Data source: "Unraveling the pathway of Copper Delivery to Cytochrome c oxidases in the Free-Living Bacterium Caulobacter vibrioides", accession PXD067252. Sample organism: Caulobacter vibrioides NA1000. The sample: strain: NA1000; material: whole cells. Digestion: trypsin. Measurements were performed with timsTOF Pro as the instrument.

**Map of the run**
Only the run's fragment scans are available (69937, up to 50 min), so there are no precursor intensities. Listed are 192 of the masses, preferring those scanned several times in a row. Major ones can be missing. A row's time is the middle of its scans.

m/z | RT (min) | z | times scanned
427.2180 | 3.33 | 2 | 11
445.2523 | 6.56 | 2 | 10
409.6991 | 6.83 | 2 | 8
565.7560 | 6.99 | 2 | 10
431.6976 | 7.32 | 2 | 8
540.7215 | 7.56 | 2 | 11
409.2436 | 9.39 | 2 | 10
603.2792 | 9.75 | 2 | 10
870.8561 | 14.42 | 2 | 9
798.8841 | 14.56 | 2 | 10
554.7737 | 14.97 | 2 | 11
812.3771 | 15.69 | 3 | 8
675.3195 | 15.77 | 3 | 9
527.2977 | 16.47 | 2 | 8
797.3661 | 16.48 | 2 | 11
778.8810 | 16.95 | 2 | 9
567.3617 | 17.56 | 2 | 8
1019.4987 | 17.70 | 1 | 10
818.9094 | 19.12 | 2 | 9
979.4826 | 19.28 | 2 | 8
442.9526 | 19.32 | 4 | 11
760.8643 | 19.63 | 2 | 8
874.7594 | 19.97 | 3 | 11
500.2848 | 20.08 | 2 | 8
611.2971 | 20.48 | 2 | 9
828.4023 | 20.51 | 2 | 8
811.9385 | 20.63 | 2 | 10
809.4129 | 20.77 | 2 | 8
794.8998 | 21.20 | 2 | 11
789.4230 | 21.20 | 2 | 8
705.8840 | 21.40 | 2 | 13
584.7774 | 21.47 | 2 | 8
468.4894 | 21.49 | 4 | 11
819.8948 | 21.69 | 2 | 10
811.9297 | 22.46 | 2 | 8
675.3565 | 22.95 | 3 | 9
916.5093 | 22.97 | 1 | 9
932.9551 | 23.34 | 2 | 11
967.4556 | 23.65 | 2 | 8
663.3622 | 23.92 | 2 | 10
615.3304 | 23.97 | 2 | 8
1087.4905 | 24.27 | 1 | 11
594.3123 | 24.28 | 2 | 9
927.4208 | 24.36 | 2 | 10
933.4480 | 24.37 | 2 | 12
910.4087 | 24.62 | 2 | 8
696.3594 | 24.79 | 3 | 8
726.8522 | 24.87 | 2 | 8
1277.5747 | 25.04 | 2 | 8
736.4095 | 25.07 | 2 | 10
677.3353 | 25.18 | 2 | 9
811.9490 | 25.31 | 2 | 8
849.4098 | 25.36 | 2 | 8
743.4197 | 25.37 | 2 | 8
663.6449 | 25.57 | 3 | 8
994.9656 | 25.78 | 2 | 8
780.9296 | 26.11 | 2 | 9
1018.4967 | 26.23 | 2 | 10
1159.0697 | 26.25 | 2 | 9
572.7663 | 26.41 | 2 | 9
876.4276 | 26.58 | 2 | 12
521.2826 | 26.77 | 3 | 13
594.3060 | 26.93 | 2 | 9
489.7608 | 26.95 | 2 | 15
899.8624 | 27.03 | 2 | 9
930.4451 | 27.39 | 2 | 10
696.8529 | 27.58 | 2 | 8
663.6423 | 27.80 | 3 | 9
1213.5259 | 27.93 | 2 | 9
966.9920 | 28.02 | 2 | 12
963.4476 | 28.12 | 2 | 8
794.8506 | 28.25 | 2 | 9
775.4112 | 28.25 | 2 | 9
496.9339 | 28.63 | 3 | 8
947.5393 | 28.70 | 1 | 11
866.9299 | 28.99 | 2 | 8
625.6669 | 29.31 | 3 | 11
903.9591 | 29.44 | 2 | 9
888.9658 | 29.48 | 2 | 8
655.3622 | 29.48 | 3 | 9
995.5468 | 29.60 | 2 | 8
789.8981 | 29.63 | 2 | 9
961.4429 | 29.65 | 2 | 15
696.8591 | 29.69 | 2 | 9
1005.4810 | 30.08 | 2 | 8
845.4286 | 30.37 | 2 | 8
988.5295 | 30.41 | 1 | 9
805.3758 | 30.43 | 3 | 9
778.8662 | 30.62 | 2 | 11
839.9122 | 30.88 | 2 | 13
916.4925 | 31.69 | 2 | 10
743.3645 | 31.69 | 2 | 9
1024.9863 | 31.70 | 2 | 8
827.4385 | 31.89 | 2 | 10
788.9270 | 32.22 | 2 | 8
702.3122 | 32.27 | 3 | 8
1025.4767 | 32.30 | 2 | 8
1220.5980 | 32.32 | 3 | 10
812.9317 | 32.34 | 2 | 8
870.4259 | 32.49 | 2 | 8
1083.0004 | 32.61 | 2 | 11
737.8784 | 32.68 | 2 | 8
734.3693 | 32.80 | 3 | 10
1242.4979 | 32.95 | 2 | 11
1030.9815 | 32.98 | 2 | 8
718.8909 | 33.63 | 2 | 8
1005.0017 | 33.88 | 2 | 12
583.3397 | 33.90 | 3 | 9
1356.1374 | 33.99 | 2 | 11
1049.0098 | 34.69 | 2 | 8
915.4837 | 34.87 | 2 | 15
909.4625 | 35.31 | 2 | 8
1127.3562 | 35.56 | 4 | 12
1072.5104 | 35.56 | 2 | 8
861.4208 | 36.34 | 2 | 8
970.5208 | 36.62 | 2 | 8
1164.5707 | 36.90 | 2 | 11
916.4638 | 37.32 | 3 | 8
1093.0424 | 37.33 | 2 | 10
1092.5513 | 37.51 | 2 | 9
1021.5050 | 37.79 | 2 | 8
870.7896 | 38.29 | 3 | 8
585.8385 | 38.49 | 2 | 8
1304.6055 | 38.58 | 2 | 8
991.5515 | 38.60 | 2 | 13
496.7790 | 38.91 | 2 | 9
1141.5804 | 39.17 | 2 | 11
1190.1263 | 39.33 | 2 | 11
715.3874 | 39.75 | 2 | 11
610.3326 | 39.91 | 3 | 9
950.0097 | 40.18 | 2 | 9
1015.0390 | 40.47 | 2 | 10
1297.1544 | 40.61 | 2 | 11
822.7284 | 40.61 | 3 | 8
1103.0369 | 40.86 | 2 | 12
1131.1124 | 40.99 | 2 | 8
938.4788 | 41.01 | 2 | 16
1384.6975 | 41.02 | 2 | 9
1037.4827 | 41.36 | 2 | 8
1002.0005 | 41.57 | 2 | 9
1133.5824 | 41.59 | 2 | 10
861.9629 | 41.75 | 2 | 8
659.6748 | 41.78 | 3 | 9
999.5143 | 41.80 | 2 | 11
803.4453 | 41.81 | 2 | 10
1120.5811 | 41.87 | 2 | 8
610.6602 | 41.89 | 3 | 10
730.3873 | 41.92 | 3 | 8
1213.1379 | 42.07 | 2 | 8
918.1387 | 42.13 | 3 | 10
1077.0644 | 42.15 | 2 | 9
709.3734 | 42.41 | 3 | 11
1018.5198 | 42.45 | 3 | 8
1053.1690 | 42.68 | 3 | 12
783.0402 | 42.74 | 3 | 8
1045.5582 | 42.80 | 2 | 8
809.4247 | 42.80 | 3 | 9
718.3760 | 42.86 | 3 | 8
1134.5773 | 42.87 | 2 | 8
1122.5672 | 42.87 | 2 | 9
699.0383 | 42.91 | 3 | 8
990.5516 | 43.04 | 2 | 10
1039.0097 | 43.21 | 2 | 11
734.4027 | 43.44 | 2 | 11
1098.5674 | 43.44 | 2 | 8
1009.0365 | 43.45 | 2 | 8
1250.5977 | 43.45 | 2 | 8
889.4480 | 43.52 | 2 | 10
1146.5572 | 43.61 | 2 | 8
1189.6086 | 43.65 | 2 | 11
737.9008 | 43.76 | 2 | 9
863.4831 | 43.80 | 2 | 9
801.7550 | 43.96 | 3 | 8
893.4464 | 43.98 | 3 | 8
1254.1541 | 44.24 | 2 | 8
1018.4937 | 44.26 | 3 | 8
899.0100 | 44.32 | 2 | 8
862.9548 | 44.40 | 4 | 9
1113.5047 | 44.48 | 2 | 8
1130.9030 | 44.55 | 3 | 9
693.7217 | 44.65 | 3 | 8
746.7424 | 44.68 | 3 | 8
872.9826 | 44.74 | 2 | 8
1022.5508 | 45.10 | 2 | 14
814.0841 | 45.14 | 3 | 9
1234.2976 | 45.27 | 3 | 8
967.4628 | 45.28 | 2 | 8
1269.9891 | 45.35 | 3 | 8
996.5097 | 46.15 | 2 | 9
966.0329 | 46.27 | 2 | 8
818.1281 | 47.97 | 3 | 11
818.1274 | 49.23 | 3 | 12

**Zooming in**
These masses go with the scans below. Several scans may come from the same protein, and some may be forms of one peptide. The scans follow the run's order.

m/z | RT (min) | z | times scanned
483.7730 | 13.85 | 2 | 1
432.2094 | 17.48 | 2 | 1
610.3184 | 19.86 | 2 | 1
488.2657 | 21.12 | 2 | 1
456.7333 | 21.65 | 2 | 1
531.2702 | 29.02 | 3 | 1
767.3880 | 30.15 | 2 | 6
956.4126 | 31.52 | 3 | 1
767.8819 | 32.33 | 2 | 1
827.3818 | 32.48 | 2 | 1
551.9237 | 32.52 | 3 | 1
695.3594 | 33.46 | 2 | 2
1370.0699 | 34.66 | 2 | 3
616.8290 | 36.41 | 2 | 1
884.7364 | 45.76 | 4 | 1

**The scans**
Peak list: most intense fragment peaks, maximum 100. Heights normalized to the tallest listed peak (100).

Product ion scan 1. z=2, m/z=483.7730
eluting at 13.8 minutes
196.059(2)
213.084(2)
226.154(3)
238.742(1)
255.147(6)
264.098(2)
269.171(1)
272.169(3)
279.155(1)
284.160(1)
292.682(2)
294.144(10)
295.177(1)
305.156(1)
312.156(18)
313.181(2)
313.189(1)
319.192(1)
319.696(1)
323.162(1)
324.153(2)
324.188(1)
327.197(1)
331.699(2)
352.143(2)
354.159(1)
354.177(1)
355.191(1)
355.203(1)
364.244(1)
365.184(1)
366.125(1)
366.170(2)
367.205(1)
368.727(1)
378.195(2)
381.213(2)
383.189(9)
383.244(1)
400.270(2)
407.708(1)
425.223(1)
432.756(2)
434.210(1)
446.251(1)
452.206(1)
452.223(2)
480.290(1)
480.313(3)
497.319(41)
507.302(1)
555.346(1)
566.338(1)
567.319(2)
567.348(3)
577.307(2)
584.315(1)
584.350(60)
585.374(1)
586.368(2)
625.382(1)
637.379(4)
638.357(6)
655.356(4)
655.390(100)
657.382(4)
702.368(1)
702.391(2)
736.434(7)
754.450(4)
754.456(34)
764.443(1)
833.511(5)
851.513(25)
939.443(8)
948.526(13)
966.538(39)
Labelled peaks:
  272.169 y2 +PR
  400.270 y3 +K
  497.319 y4 +P
  584.350 y5 +S
  292.682 y5++
  655.390 y6 +A
  754.456 y7 +V
  851.513 y8 +P
  213.084 b2 +DP
  312.156 b3 +V
  383.189 b4 +A
  255.147 y2-NH3
  383.244 y3-NH3
  480.290 y4-NH3
  566.338 y5-H2O
  567.319 y5-NH3
  637.379 y6-H2O
  638.357 y6-NH3
  319.192 y6-H2O++
  736.434 y7-H2O
  368.727 y7-H2O++
  833.511 y8-H2O
  294.144 b3-H2O
  365.184 b4-H2O
  452.206 b5-H2O
  284.160 a3
  966.538 parent
  226.154 int PK
  295.177 int SPK-H2O
  313.189 int SPK
Putative IDs:
#1 DPVASPKPR | high
Source protein: Alpha2 macroglobulin domain-containing extracellular protein (CCNA_03686, A0A0H3CDR9)

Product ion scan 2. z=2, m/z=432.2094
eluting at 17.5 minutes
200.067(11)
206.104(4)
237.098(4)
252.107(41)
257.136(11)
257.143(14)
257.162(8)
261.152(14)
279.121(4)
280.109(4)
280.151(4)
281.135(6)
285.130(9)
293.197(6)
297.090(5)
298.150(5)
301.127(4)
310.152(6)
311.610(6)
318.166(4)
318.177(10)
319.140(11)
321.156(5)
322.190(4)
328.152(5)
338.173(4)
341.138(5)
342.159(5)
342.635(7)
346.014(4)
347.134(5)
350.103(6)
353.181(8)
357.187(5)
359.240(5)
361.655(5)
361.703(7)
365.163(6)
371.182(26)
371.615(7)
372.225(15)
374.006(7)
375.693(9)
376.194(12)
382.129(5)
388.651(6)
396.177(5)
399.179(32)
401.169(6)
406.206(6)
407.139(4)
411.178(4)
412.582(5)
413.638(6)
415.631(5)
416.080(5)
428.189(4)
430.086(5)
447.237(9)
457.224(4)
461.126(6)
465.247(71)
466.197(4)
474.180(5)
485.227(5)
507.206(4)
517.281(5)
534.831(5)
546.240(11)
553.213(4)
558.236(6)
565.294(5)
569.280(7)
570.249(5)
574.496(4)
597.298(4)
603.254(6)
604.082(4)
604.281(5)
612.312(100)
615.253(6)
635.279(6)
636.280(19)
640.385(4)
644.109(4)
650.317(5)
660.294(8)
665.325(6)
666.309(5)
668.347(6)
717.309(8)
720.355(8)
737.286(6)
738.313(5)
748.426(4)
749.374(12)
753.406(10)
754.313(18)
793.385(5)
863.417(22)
Labelled peaks:
  261.152 y3 +GGK
  318.177 y4 +G
  465.247 y5 +F
  612.312 y6 +F
  749.374 y7 +H
  252.107 b3 +GGH
  399.179 b4 +F
  546.240 b5 +F
  660.294 b7 +GG
  717.309 b8 +G
  298.150 y6-NH3++
  371.182 a4
  863.417 parent
  319.140 int FGGG
Putative IDs:
#1 GGHFFGGGK | high
Source protein: Alpha2 macroglobulin domain-containing extracellular protein (CCNA_03686, A0A0H3CDR9)

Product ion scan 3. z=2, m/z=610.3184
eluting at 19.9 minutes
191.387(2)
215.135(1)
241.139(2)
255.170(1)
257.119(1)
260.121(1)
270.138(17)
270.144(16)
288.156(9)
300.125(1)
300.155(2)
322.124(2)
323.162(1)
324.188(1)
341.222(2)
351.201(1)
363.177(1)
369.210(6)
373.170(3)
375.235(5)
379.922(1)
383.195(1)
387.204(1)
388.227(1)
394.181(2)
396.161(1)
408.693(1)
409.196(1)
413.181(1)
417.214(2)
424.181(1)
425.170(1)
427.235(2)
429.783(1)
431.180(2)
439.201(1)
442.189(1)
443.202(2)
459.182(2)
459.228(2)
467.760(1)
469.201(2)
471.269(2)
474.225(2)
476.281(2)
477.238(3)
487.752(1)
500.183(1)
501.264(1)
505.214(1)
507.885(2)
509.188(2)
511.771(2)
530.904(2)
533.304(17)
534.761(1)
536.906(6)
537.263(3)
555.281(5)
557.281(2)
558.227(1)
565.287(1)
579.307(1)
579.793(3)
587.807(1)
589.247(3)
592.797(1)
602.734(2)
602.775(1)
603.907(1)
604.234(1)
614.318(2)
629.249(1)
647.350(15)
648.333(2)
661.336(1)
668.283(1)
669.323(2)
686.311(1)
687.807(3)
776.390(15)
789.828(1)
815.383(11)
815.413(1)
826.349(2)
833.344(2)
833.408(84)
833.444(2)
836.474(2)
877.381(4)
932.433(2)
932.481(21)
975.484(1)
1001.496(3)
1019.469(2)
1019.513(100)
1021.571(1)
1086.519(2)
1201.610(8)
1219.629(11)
Labelled peaks:
  375.235 y3 +TVR
  476.281 y4 +T
  533.304 y5 +G
  647.350 y6 +N
  776.390 y7 +E
  833.408 y8 +G
  417.214 y8++
  932.481 y9 +V
  1019.513 y10 +S
  288.156 b3 +TVS
  408.693 y8-NH3++
  1001.496 y10-H2O
  270.144 b3-H2O
  369.210 b4-H2O
  555.281 b6-H2O
  669.323 b7-H2O
  1219.629 parent
  373.170 int SVGE
  409.196 y8-NH3++ iso1
Putative IDs:
#1 TVSVGENGTTVR | high
Source protein: Alpha2 macroglobulin domain-containing extracellular protein (CCNA_03686, A0A0H3CDR9)

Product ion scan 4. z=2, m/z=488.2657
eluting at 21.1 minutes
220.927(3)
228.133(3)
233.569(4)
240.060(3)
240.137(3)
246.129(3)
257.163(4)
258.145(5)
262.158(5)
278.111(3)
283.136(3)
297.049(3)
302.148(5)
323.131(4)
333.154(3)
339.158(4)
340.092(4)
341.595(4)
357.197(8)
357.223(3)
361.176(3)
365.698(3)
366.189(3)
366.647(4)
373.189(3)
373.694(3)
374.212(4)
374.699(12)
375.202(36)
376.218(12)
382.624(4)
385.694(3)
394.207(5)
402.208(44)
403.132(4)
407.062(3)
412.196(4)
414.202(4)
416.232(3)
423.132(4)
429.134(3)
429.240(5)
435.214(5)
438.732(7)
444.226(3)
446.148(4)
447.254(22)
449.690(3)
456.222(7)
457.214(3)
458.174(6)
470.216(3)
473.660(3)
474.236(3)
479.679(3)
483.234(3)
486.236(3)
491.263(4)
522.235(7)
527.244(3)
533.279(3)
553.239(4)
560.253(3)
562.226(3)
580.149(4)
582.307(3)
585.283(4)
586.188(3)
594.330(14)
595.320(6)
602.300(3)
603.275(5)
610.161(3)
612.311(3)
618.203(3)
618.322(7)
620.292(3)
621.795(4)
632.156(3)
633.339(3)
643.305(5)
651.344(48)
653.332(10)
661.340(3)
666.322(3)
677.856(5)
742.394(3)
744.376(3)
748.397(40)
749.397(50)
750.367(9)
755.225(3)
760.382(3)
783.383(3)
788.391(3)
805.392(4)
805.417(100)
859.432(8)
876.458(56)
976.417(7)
Labelled peaks:
  376.218 y3 +TQK
  447.254 y4 +A
  651.344 y6 +GF
  748.397 y7 +P
  374.699 y7++
  805.417 y8 +G
  876.458 y9 +A
  438.732 y9++
  228.133 b3 +VAG
  258.145 y2-NH3
  429.240 y4-H2O
  633.339 y6-H2O
  365.698 y7-H2O++
  366.189 y7-NH3++
  788.391 y8-NH3
  394.207 y8-H2O++
  859.432 y9-NH3
  582.307 b7-H2O
  302.148 int PGF
  474.236 int PGFAT
Putative IDs:
#1 VAGPGFATQK | high
Source protein: Alpha2 macroglobulin domain-containing extracellular protein (CCNA_03686, A0A0H3CDR9)

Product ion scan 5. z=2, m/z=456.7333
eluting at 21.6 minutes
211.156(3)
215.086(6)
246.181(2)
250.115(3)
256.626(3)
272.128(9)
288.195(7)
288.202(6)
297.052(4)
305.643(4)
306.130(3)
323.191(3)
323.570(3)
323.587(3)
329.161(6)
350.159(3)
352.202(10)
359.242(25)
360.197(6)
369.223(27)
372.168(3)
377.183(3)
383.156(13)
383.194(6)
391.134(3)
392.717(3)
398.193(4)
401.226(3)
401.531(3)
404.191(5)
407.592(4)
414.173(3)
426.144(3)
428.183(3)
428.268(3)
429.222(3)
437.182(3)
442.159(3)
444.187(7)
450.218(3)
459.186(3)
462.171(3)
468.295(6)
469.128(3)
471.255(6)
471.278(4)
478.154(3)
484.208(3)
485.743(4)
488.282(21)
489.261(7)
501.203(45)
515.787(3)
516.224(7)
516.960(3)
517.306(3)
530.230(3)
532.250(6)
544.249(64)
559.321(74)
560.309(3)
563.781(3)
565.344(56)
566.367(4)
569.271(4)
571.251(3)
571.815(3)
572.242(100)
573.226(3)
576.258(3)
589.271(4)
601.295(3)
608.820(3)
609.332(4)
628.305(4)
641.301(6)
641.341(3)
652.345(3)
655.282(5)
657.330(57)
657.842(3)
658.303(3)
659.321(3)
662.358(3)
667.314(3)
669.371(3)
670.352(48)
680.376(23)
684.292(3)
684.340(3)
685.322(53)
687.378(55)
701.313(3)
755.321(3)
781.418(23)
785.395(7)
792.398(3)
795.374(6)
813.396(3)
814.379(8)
Labelled peaks:
  369.223 y3 +PPR
  468.295 y4 +V
  565.344 y5 +P
  680.376 y6 +D
  781.418 y7 +T
  544.249 b5
  641.301 b6 +P
  352.202 y3-NH3
  662.358 y6-H2O
  215.086 b2-H2O
Putative IDs:
#1 MTDPVPPR | high
Source protein: 6,7-dimethyl-8-ribityllumazine synthase 1 (ribH1, Q9A9S4)

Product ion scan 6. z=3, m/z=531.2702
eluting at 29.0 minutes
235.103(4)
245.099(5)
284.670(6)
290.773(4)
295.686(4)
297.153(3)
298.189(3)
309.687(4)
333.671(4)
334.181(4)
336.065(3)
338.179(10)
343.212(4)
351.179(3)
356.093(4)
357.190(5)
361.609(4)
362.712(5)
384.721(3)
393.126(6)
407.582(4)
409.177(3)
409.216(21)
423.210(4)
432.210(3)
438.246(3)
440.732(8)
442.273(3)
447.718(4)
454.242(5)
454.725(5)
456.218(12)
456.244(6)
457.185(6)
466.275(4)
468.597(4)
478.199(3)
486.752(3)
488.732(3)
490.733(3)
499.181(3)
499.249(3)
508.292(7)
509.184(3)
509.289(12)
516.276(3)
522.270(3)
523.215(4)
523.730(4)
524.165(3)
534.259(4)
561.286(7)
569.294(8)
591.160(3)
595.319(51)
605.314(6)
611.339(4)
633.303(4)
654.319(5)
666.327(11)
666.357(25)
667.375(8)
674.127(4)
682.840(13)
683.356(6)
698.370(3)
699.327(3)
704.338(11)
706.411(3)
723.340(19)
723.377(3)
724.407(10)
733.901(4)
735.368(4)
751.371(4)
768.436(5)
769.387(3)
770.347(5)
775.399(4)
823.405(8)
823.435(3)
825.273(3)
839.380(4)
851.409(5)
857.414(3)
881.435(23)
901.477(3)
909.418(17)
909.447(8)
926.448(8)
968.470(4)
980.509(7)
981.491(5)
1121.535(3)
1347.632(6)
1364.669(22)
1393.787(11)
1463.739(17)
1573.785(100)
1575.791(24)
Labelled peaks:
  338.179 y2 +YR
  409.216 y3 +A
  508.292 y4 +V
  595.319 y5 +S
  666.357 y6 +A
  909.447 y8 +GW
  1121.535 y10 +PD
  1364.669 y12 +SR
  682.840 y12++
  1463.739 y13 +V
  683.356 b6
  926.448 b8 +GW
  499.249 b9++ +A
  1347.632 y12-NH3
  723.377 y13-H2O++
  297.153 b3-H2O
  454.242 b4-NH3
  666.327 b6-NH3
  723.340 b7-NH3
  909.418 b8-NH3
  454.725 b8-H2O++
  490.733 b9-NH3++
  456.218 int SRPD
Putative IDs:
#1 QVSRPDGWASVAYR | high
Source protein: Alpha2 macroglobulin domain-containing extracellular protein (CCNA_03686, A0A0H3CDR9)

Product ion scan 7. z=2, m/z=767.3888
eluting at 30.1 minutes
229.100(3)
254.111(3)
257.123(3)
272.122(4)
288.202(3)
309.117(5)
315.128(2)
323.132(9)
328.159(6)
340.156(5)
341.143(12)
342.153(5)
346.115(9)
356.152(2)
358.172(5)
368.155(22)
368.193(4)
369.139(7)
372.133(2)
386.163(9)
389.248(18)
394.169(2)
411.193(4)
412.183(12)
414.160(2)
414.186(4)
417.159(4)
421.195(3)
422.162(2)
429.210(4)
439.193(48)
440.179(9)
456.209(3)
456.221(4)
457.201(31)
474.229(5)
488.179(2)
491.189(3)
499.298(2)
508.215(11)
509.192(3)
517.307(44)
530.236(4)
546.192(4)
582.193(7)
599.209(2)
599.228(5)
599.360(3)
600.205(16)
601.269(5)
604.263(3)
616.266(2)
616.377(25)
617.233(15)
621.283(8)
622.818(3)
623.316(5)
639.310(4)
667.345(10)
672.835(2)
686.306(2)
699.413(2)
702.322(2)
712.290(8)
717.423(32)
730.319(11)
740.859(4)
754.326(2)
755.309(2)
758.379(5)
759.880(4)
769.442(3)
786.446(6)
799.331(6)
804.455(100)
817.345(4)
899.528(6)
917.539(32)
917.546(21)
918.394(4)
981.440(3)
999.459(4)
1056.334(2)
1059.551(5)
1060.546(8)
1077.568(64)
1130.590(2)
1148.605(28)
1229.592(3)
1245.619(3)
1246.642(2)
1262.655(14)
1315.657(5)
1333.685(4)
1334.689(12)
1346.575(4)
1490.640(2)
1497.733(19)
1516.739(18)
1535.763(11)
Labelled peaks:
  288.202 y2 +LR
  389.248 y3 +T
  517.307 y4 +Q
  616.377 y5 +V
  717.423 y6 +T
  804.455 y7 +S
  917.539 y8 +L
  1077.568 y9 +C[Carbamidomethyl]
  1148.605 y10 +A
  1262.655 y11 +N
  1333.685 y12 +A
  667.345 y12++
  272.122 b3 +EAA
  386.163 b4 +N
  457.201 b5 +A
  617.233 b6 +C[Carbamidomethyl]
  730.319 b7 +L
  817.345 b8 +S
  918.394 b9 +T
  499.298 y4-H2O
  699.413 y6-H2O
  786.446 y7-H2O
  899.528 y8-H2O
  1059.551 y9-H2O
  1060.546 y9-NH3
  1130.590 y10-H2O
  1245.619 y11-NH3
  622.818 y11-H2O++
  623.316 y11-NH3++
  254.111 b3-H2O
  368.155 b4-H2O
  369.139 b4-NH3
  439.193 b5-H2O
  440.179 b5-NH3
  599.228 b6-H2O
  600.205 b6-NH3
  799.331 b8-H2O
  999.459 b10-H2O
  358.172 a4
  429.210 a5
  702.322 a7
  758.379 parent-H2O++
  257.123 int AAN
  328.159 int AANA
  346.115 int NAC[Carbamidomethyl]
Putative IDs:
#1 EAANAC[Carbamidomethyl]LSTVQTLR | high
Source protein: 6,7-dimethyl-8-ribityllumazine synthase 1 (ribH1, Q9A9S4)

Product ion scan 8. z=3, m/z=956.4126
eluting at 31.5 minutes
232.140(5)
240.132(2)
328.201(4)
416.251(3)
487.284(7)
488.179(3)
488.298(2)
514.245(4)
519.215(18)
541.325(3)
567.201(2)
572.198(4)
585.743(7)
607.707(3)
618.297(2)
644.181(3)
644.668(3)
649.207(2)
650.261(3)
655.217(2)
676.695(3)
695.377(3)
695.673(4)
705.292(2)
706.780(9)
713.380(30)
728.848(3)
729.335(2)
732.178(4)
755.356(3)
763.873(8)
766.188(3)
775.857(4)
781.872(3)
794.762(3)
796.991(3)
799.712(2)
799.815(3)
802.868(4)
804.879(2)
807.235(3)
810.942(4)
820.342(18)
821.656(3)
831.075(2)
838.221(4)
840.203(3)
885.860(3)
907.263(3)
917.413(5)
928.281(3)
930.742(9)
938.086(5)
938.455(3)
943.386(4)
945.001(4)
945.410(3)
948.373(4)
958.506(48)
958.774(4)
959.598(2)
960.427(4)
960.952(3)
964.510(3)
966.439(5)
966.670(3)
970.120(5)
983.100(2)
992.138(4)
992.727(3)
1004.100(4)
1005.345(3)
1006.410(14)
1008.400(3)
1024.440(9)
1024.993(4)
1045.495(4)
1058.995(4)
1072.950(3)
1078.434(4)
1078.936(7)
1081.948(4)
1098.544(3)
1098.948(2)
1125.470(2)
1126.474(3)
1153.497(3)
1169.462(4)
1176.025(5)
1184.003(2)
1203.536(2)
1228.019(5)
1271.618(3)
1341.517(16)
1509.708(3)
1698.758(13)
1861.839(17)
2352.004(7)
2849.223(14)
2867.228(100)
Labelled peaks:
  232.140 y2 +GR
  519.215 y5 +GDD
  820.342 y8 +DSV
  1006.410 y10 +GE
  1169.462 y11 +Y
  1341.517 y13 +GD
  706.780 y14++ +A
  799.815 y15++ +W
  885.860 y17++ +GD
  416.251 b4
  487.284 b5 +A
  713.380 b7 +PE
  763.873 b15++
  1698.758 b17 +GD
  1861.839 b18 +Y
  1024.440 b20++ +GE
  1081.948 b21++ +D
  1125.470 b22++ +S
  1203.536 b24++ +VG
  695.377 b7-H2O
  1509.708 b15-NH3
  755.356 b15-NH3++
  1072.950 b21-H2O++
  2867.228 parent
  488.179 int EGDW
Putative IDs:
#1 KSISAPEPTGEGDWAGDYGEDSVGDDGR | high
Source protein: Alpha2 macroglobulin domain-containing extracellular protein (CCNA_03686, A0A0H3CDR9)

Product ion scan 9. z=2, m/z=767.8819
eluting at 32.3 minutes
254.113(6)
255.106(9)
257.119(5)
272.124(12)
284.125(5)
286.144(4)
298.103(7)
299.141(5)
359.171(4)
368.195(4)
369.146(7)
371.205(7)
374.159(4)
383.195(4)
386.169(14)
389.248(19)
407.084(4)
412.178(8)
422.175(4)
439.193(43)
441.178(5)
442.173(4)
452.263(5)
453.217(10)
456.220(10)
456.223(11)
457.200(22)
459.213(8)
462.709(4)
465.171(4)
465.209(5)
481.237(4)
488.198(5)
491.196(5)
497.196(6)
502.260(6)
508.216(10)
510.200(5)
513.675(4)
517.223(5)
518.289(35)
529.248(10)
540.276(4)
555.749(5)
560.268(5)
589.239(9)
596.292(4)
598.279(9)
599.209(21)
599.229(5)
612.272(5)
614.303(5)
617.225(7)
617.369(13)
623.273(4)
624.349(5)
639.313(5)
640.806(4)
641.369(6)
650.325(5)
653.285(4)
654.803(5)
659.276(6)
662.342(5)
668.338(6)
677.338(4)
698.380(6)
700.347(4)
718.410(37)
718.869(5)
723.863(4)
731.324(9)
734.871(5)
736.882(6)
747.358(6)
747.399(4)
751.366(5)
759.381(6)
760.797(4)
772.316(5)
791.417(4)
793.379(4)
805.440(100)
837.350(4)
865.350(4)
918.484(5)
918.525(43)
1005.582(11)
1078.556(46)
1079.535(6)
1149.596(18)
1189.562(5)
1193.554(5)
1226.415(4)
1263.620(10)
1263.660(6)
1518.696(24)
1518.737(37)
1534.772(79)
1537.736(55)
Labelled peaks:
  389.248 y3 +TLR
  518.289 y4 +E
  617.369 y5 +V
  718.410 y6 +T
  805.440 y7 +S
  918.525 y8 +L
  1078.556 y9 +C[Carbamidomethyl]
  1149.596 y10 +A
  1263.620 y11 +N
  272.124 b3 +EAA
  386.169 b4 +N
  457.200 b5 +A
  617.225 b6 +C[Carbamidomethyl]
  254.113 b3-H2O
  369.146 b4-NH3
  439.193 b5-H2O
  599.229 b6-H2O
  589.239 a6
  759.381 parent-NH3++
Putative IDs:
#1 EAANAC[Carbamidomethyl]LSTVETLR | high
Source protein: 6,7-dimethyl-8-ribityllumazine synthase 1 (ribH1, Q9A9S4) (or a close relative)

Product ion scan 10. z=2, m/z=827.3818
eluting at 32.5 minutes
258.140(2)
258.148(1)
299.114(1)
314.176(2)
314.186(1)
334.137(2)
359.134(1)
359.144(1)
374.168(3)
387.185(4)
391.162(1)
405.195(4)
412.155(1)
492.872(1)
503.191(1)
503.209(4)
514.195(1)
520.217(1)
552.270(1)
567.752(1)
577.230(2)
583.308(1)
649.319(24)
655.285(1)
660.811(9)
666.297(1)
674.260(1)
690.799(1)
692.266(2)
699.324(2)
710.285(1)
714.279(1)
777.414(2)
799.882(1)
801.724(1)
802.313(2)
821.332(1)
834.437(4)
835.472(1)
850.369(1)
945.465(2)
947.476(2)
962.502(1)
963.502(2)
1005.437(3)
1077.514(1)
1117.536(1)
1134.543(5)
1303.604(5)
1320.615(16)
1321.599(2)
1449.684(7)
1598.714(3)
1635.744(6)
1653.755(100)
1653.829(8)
Labelled peaks:
  405.195 y3 +EEK
  552.270 y4 +F
  649.319 y5 +P
  777.414 y6 +K
  834.437 y7 +G
  962.502 y8 +Q
  1077.514 y9 +D
  1134.543 y10 +G
  1320.615 y11 +W
  660.811 y11++
  1449.684 y12 +E
  334.137 b3 +GFE
  520.217 b4 +W
  577.230 b5 +G
  692.266 b6 +D
  1005.437 b9 +QGK
  258.148 y2-H2O
  387.185 y3-H2O
  945.465 y8-NH3
  1303.604 y11-NH3
  674.260 b6-H2O
  802.313 b7-H2O
  1653.755 parent
  359.134 int WGD
  374.168 int PFE
  503.209 int PFEE
Putative IDs:
#1 GFEWGDQGKPFEEK | high
Source protein: Alpha2 macroglobulin domain-containing extracellular protein (CCNA_03686, A0A0H3CDR9)

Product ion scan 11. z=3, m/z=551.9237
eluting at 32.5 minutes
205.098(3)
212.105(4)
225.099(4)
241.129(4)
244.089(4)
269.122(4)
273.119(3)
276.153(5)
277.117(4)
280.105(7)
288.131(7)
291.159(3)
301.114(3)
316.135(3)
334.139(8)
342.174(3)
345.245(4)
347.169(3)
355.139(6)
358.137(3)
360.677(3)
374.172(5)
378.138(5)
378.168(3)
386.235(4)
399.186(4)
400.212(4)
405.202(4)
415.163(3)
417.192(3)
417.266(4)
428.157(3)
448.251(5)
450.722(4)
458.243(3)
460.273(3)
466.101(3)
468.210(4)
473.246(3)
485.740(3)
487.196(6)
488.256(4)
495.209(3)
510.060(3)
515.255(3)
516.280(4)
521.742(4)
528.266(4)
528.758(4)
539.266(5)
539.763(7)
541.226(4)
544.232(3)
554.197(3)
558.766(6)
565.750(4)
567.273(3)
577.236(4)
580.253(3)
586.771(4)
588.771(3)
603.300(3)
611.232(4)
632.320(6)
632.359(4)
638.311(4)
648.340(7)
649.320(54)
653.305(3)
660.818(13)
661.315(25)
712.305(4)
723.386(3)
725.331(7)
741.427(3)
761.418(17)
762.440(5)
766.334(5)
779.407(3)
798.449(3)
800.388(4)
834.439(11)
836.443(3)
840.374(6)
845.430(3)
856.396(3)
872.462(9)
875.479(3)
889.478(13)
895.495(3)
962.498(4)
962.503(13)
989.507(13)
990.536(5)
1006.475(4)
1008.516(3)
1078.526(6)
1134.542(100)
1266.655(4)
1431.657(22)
The same neutral mass as scan 10, at another charge and at about the same time. The peaks in common include scan 10's b3, b5, y3, y5, y7, y8, y10 and y11++.
Labelled peaks:
  276.153 y2 +EK
  405.202 y3 +E
  649.320 y5 +PF
  834.439 y7 +GK
  962.498 y8 +Q
  539.266 y9++ +D
  1134.542 y10 +G
  660.818 y11++ +W
  725.331 y12++ +E
  205.098 b2 +GF
  334.139 b3 +E
  577.236 b5 +WG
  473.246 y8-NH3++
  558.766 y10-H2O++
  1431.657 y12-H2O
  316.135 b3-H2O
  301.114 int GDQ
  358.137 int GDQG
  374.172 int PFE
  487.196 int WGDQ
  539.763 y9++ iso1
Putative IDs:
#1 GFEWGDQGKPFEEK | high
Source protein: Alpha2 macroglobulin domain-containing extracellular protein (CCNA_03686, A0A0H3CDR9)

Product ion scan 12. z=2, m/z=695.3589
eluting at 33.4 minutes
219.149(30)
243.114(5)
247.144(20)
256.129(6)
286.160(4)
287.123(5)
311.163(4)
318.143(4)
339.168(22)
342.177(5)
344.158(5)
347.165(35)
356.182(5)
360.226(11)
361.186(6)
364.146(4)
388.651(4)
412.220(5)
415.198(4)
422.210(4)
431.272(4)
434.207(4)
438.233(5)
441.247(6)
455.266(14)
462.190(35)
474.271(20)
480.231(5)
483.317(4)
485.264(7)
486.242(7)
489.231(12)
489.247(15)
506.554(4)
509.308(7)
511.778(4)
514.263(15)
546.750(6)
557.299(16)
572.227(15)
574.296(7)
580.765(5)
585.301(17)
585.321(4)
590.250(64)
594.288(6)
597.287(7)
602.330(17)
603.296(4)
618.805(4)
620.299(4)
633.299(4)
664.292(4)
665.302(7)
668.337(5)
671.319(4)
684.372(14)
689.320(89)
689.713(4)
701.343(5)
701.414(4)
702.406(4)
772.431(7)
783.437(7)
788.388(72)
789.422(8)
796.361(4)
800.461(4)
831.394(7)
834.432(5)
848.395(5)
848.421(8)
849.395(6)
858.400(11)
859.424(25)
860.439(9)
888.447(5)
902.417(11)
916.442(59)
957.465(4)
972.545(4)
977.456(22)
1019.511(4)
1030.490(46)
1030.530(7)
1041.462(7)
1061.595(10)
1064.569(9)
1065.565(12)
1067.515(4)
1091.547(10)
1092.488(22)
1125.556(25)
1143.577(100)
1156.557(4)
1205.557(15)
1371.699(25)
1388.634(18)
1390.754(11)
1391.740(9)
Labelled peaks: none made
Putative IDs: no confident match

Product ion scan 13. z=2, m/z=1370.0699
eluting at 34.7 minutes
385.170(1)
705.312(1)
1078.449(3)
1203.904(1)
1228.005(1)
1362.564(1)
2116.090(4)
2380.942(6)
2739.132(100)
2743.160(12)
Labelled peaks:
  705.312 y7
  2380.942 y23
  2739.132 parent
Putative IDs:
#1 SISAPEPTGEGDWAGDYGEDSVGDDGR | low
Source protein: Alpha2 macroglobulin domain-containing extracellular protein (CCNA_03686, A0A0H3CDR9), if the peptide is right

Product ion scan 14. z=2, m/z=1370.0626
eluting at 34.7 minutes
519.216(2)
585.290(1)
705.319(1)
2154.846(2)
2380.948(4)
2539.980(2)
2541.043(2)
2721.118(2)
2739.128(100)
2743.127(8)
Labelled peaks:
  519.216 y5
  705.319 y7 +SV
  2154.846 y21
  2380.948 y23 +PE
  585.290 b6
  2739.128 parent
Putative IDs:
#1 SISAPEPTGEGDWAGDYGEDSVGDDGR | low
Source protein: Alpha2 macroglobulin domain-containing extracellular protein (CCNA_03686, A0A0H3CDR9), if the peptide is right

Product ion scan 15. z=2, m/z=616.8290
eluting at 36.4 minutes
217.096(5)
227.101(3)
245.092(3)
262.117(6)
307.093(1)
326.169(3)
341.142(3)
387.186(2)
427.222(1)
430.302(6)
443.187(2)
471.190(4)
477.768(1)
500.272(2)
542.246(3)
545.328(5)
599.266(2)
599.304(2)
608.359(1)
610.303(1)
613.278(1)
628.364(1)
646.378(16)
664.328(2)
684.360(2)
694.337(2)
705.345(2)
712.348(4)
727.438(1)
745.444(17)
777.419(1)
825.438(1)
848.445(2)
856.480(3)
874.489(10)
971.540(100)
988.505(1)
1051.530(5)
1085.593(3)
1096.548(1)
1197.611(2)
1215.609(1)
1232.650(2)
Labelled peaks:
  430.302 y4
  545.328 y5 +D
  646.378 y6 +T
  745.444 y7 +V
  874.489 y8 +E
  971.540 y9 +P
  1085.593 y10 +N
  262.117 b2 +FN
  628.364 y6-H2O
  727.438 y7-H2O
  856.480 y8-H2O
  245.092 b2-NH3
  471.190 b4-NH3
  1232.650 parent
  227.101 int PE
  326.169 int PEV
  341.142 int NPE
  387.186 int TDGL
  542.246 int PEVTD
  599.266 int PEVTDG
Putative IDs:
#1 FNPEVTDGLLK | high
Source protein: 6,7-dimethyl-8-ribityllumazine synthase 1 (ribH1, Q9A9S4)

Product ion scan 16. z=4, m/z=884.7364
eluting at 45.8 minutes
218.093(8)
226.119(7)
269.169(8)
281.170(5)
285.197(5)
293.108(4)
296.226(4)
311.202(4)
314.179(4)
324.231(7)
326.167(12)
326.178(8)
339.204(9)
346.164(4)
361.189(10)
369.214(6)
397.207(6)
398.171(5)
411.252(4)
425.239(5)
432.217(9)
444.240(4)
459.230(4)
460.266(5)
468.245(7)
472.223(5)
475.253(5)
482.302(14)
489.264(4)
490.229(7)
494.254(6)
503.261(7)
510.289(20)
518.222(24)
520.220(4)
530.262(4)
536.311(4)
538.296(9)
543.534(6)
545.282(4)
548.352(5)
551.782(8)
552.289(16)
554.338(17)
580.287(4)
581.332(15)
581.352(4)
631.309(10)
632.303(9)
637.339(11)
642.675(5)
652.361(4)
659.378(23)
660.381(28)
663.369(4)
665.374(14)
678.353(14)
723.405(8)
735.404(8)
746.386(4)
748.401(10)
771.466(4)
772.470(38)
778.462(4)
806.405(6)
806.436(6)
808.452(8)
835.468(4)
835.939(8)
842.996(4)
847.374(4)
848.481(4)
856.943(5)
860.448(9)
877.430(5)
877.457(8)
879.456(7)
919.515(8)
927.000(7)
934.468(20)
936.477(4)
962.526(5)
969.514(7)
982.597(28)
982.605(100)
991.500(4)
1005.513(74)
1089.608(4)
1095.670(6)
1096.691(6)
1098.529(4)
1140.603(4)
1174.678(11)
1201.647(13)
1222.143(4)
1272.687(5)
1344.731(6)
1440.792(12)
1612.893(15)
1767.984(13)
Labelled peaks:
  659.378 y6
  772.470 y7 +I
  982.605 y9 +PL
  1095.670 y10 +L
  548.352 y10++
  1612.893 y15
  678.353 b7
  877.457 b9 +AQ
  934.468 b10 +G
  1005.513 b11 +A
  503.261 b11++
  551.782 b12++ +P
  1201.647 b13 +V
  1272.687 b14 +A
  927.000 b20++
  962.526 b21++ +A
  459.230 b10-NH3++
  494.254 b11-H2O++
  226.119 int GAP
  324.231 int LPL
  339.204 int APVA
  397.207 int APDI
  518.222 int PGAYE
  581.332 int PDIIAA
  631.309 int PGAYEL
Putative IDs:
#1 GALDHLAAQGAPVAAPDIIAAPGAYELPLIAQTLAR | fairly high
Source protein: 6,7-dimethyl-8-ribityllumazine synthase 1 (ribH1, Q9A9S4)

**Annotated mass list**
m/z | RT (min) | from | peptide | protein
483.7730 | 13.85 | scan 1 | DPVASPKPR | Alpha2 macroglobulin domain-containing extracellular protein (A0A0H3CDR9)
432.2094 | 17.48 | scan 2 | GGHFFGGGK | Alpha2 macroglobulin domain-containing extracellular protein (A0A0H3CDR9)
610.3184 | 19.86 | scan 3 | TVSVGENGTTVR | Alpha2 macroglobulin domain-containing extracellular protein (A0A0H3CDR9)
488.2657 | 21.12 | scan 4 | VAGPGFATQK | Alpha2 macroglobulin domain-containing extracellular protein (A0A0H3CDR9)
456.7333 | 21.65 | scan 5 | MTDPVPPR | ribH1
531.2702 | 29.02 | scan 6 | QVSRPDGWASVAYR | Alpha2 macroglobulin domain-containing extracellular protein (A0A0H3CDR9)
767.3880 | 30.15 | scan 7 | EAANAC[Carbamidomethyl]LSTVQTLR | ribH1
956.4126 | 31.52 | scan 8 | KSISAPEPTGEGDWAGDYGEDSVGDDGR | Alpha2 macroglobulin domain-containing extracellular protein (A0A0H3CDR9)
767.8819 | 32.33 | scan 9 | EAANAC[Carbamidomethyl]LSTVETLR | ribH1 (or a close relative)
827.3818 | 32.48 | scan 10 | GFEWGDQGKPFEEK | Alpha2 macroglobulin domain-containing extracellular protein (A0A0H3CDR9)
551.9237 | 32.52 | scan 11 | GFEWGDQGKPFEEK | Alpha2 macroglobulin domain-containing extracellular protein (A0A0H3CDR9)
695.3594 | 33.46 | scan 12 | unknown | -
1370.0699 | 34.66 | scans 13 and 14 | SISAPEPTGEGDWAGDYGEDSVGDDGR (uncertain) | Alpha2 macroglobulin domain-containing extracellular protein (A0A0H3CDR9), if the peptide is right
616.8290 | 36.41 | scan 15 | FNPEVTDGLLK | ribH1
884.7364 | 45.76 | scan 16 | GALDHLAAQGAPVAAPDIIAAPGAYELPLIAQTLAR | ribH1

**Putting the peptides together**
- Scans 1, 2, 3, 4, 6, 8, 10 and 11: 7 peptides of Alpha2 macroglobulin domain-containing extracellular protein (CCNA_03686, A0A0H3CDR9). These scans cover residues 64-72, 244-271, 609-622, 847-858, 880-888, 1142-1151 and 1314-1327 of its 1686 residues. Scans 13 and 14 may belong here too.
- Scans 5, 7, 9, 15 and 16: 5 peptides of 6,7-dimethyl-8-ribityllumazine synthase 1 (ribH1, Q9A9S4). These scans cover residues 1-8, 16-62 and 132-145 of its 153 residues. 1 of the peptides could also come from a close relative.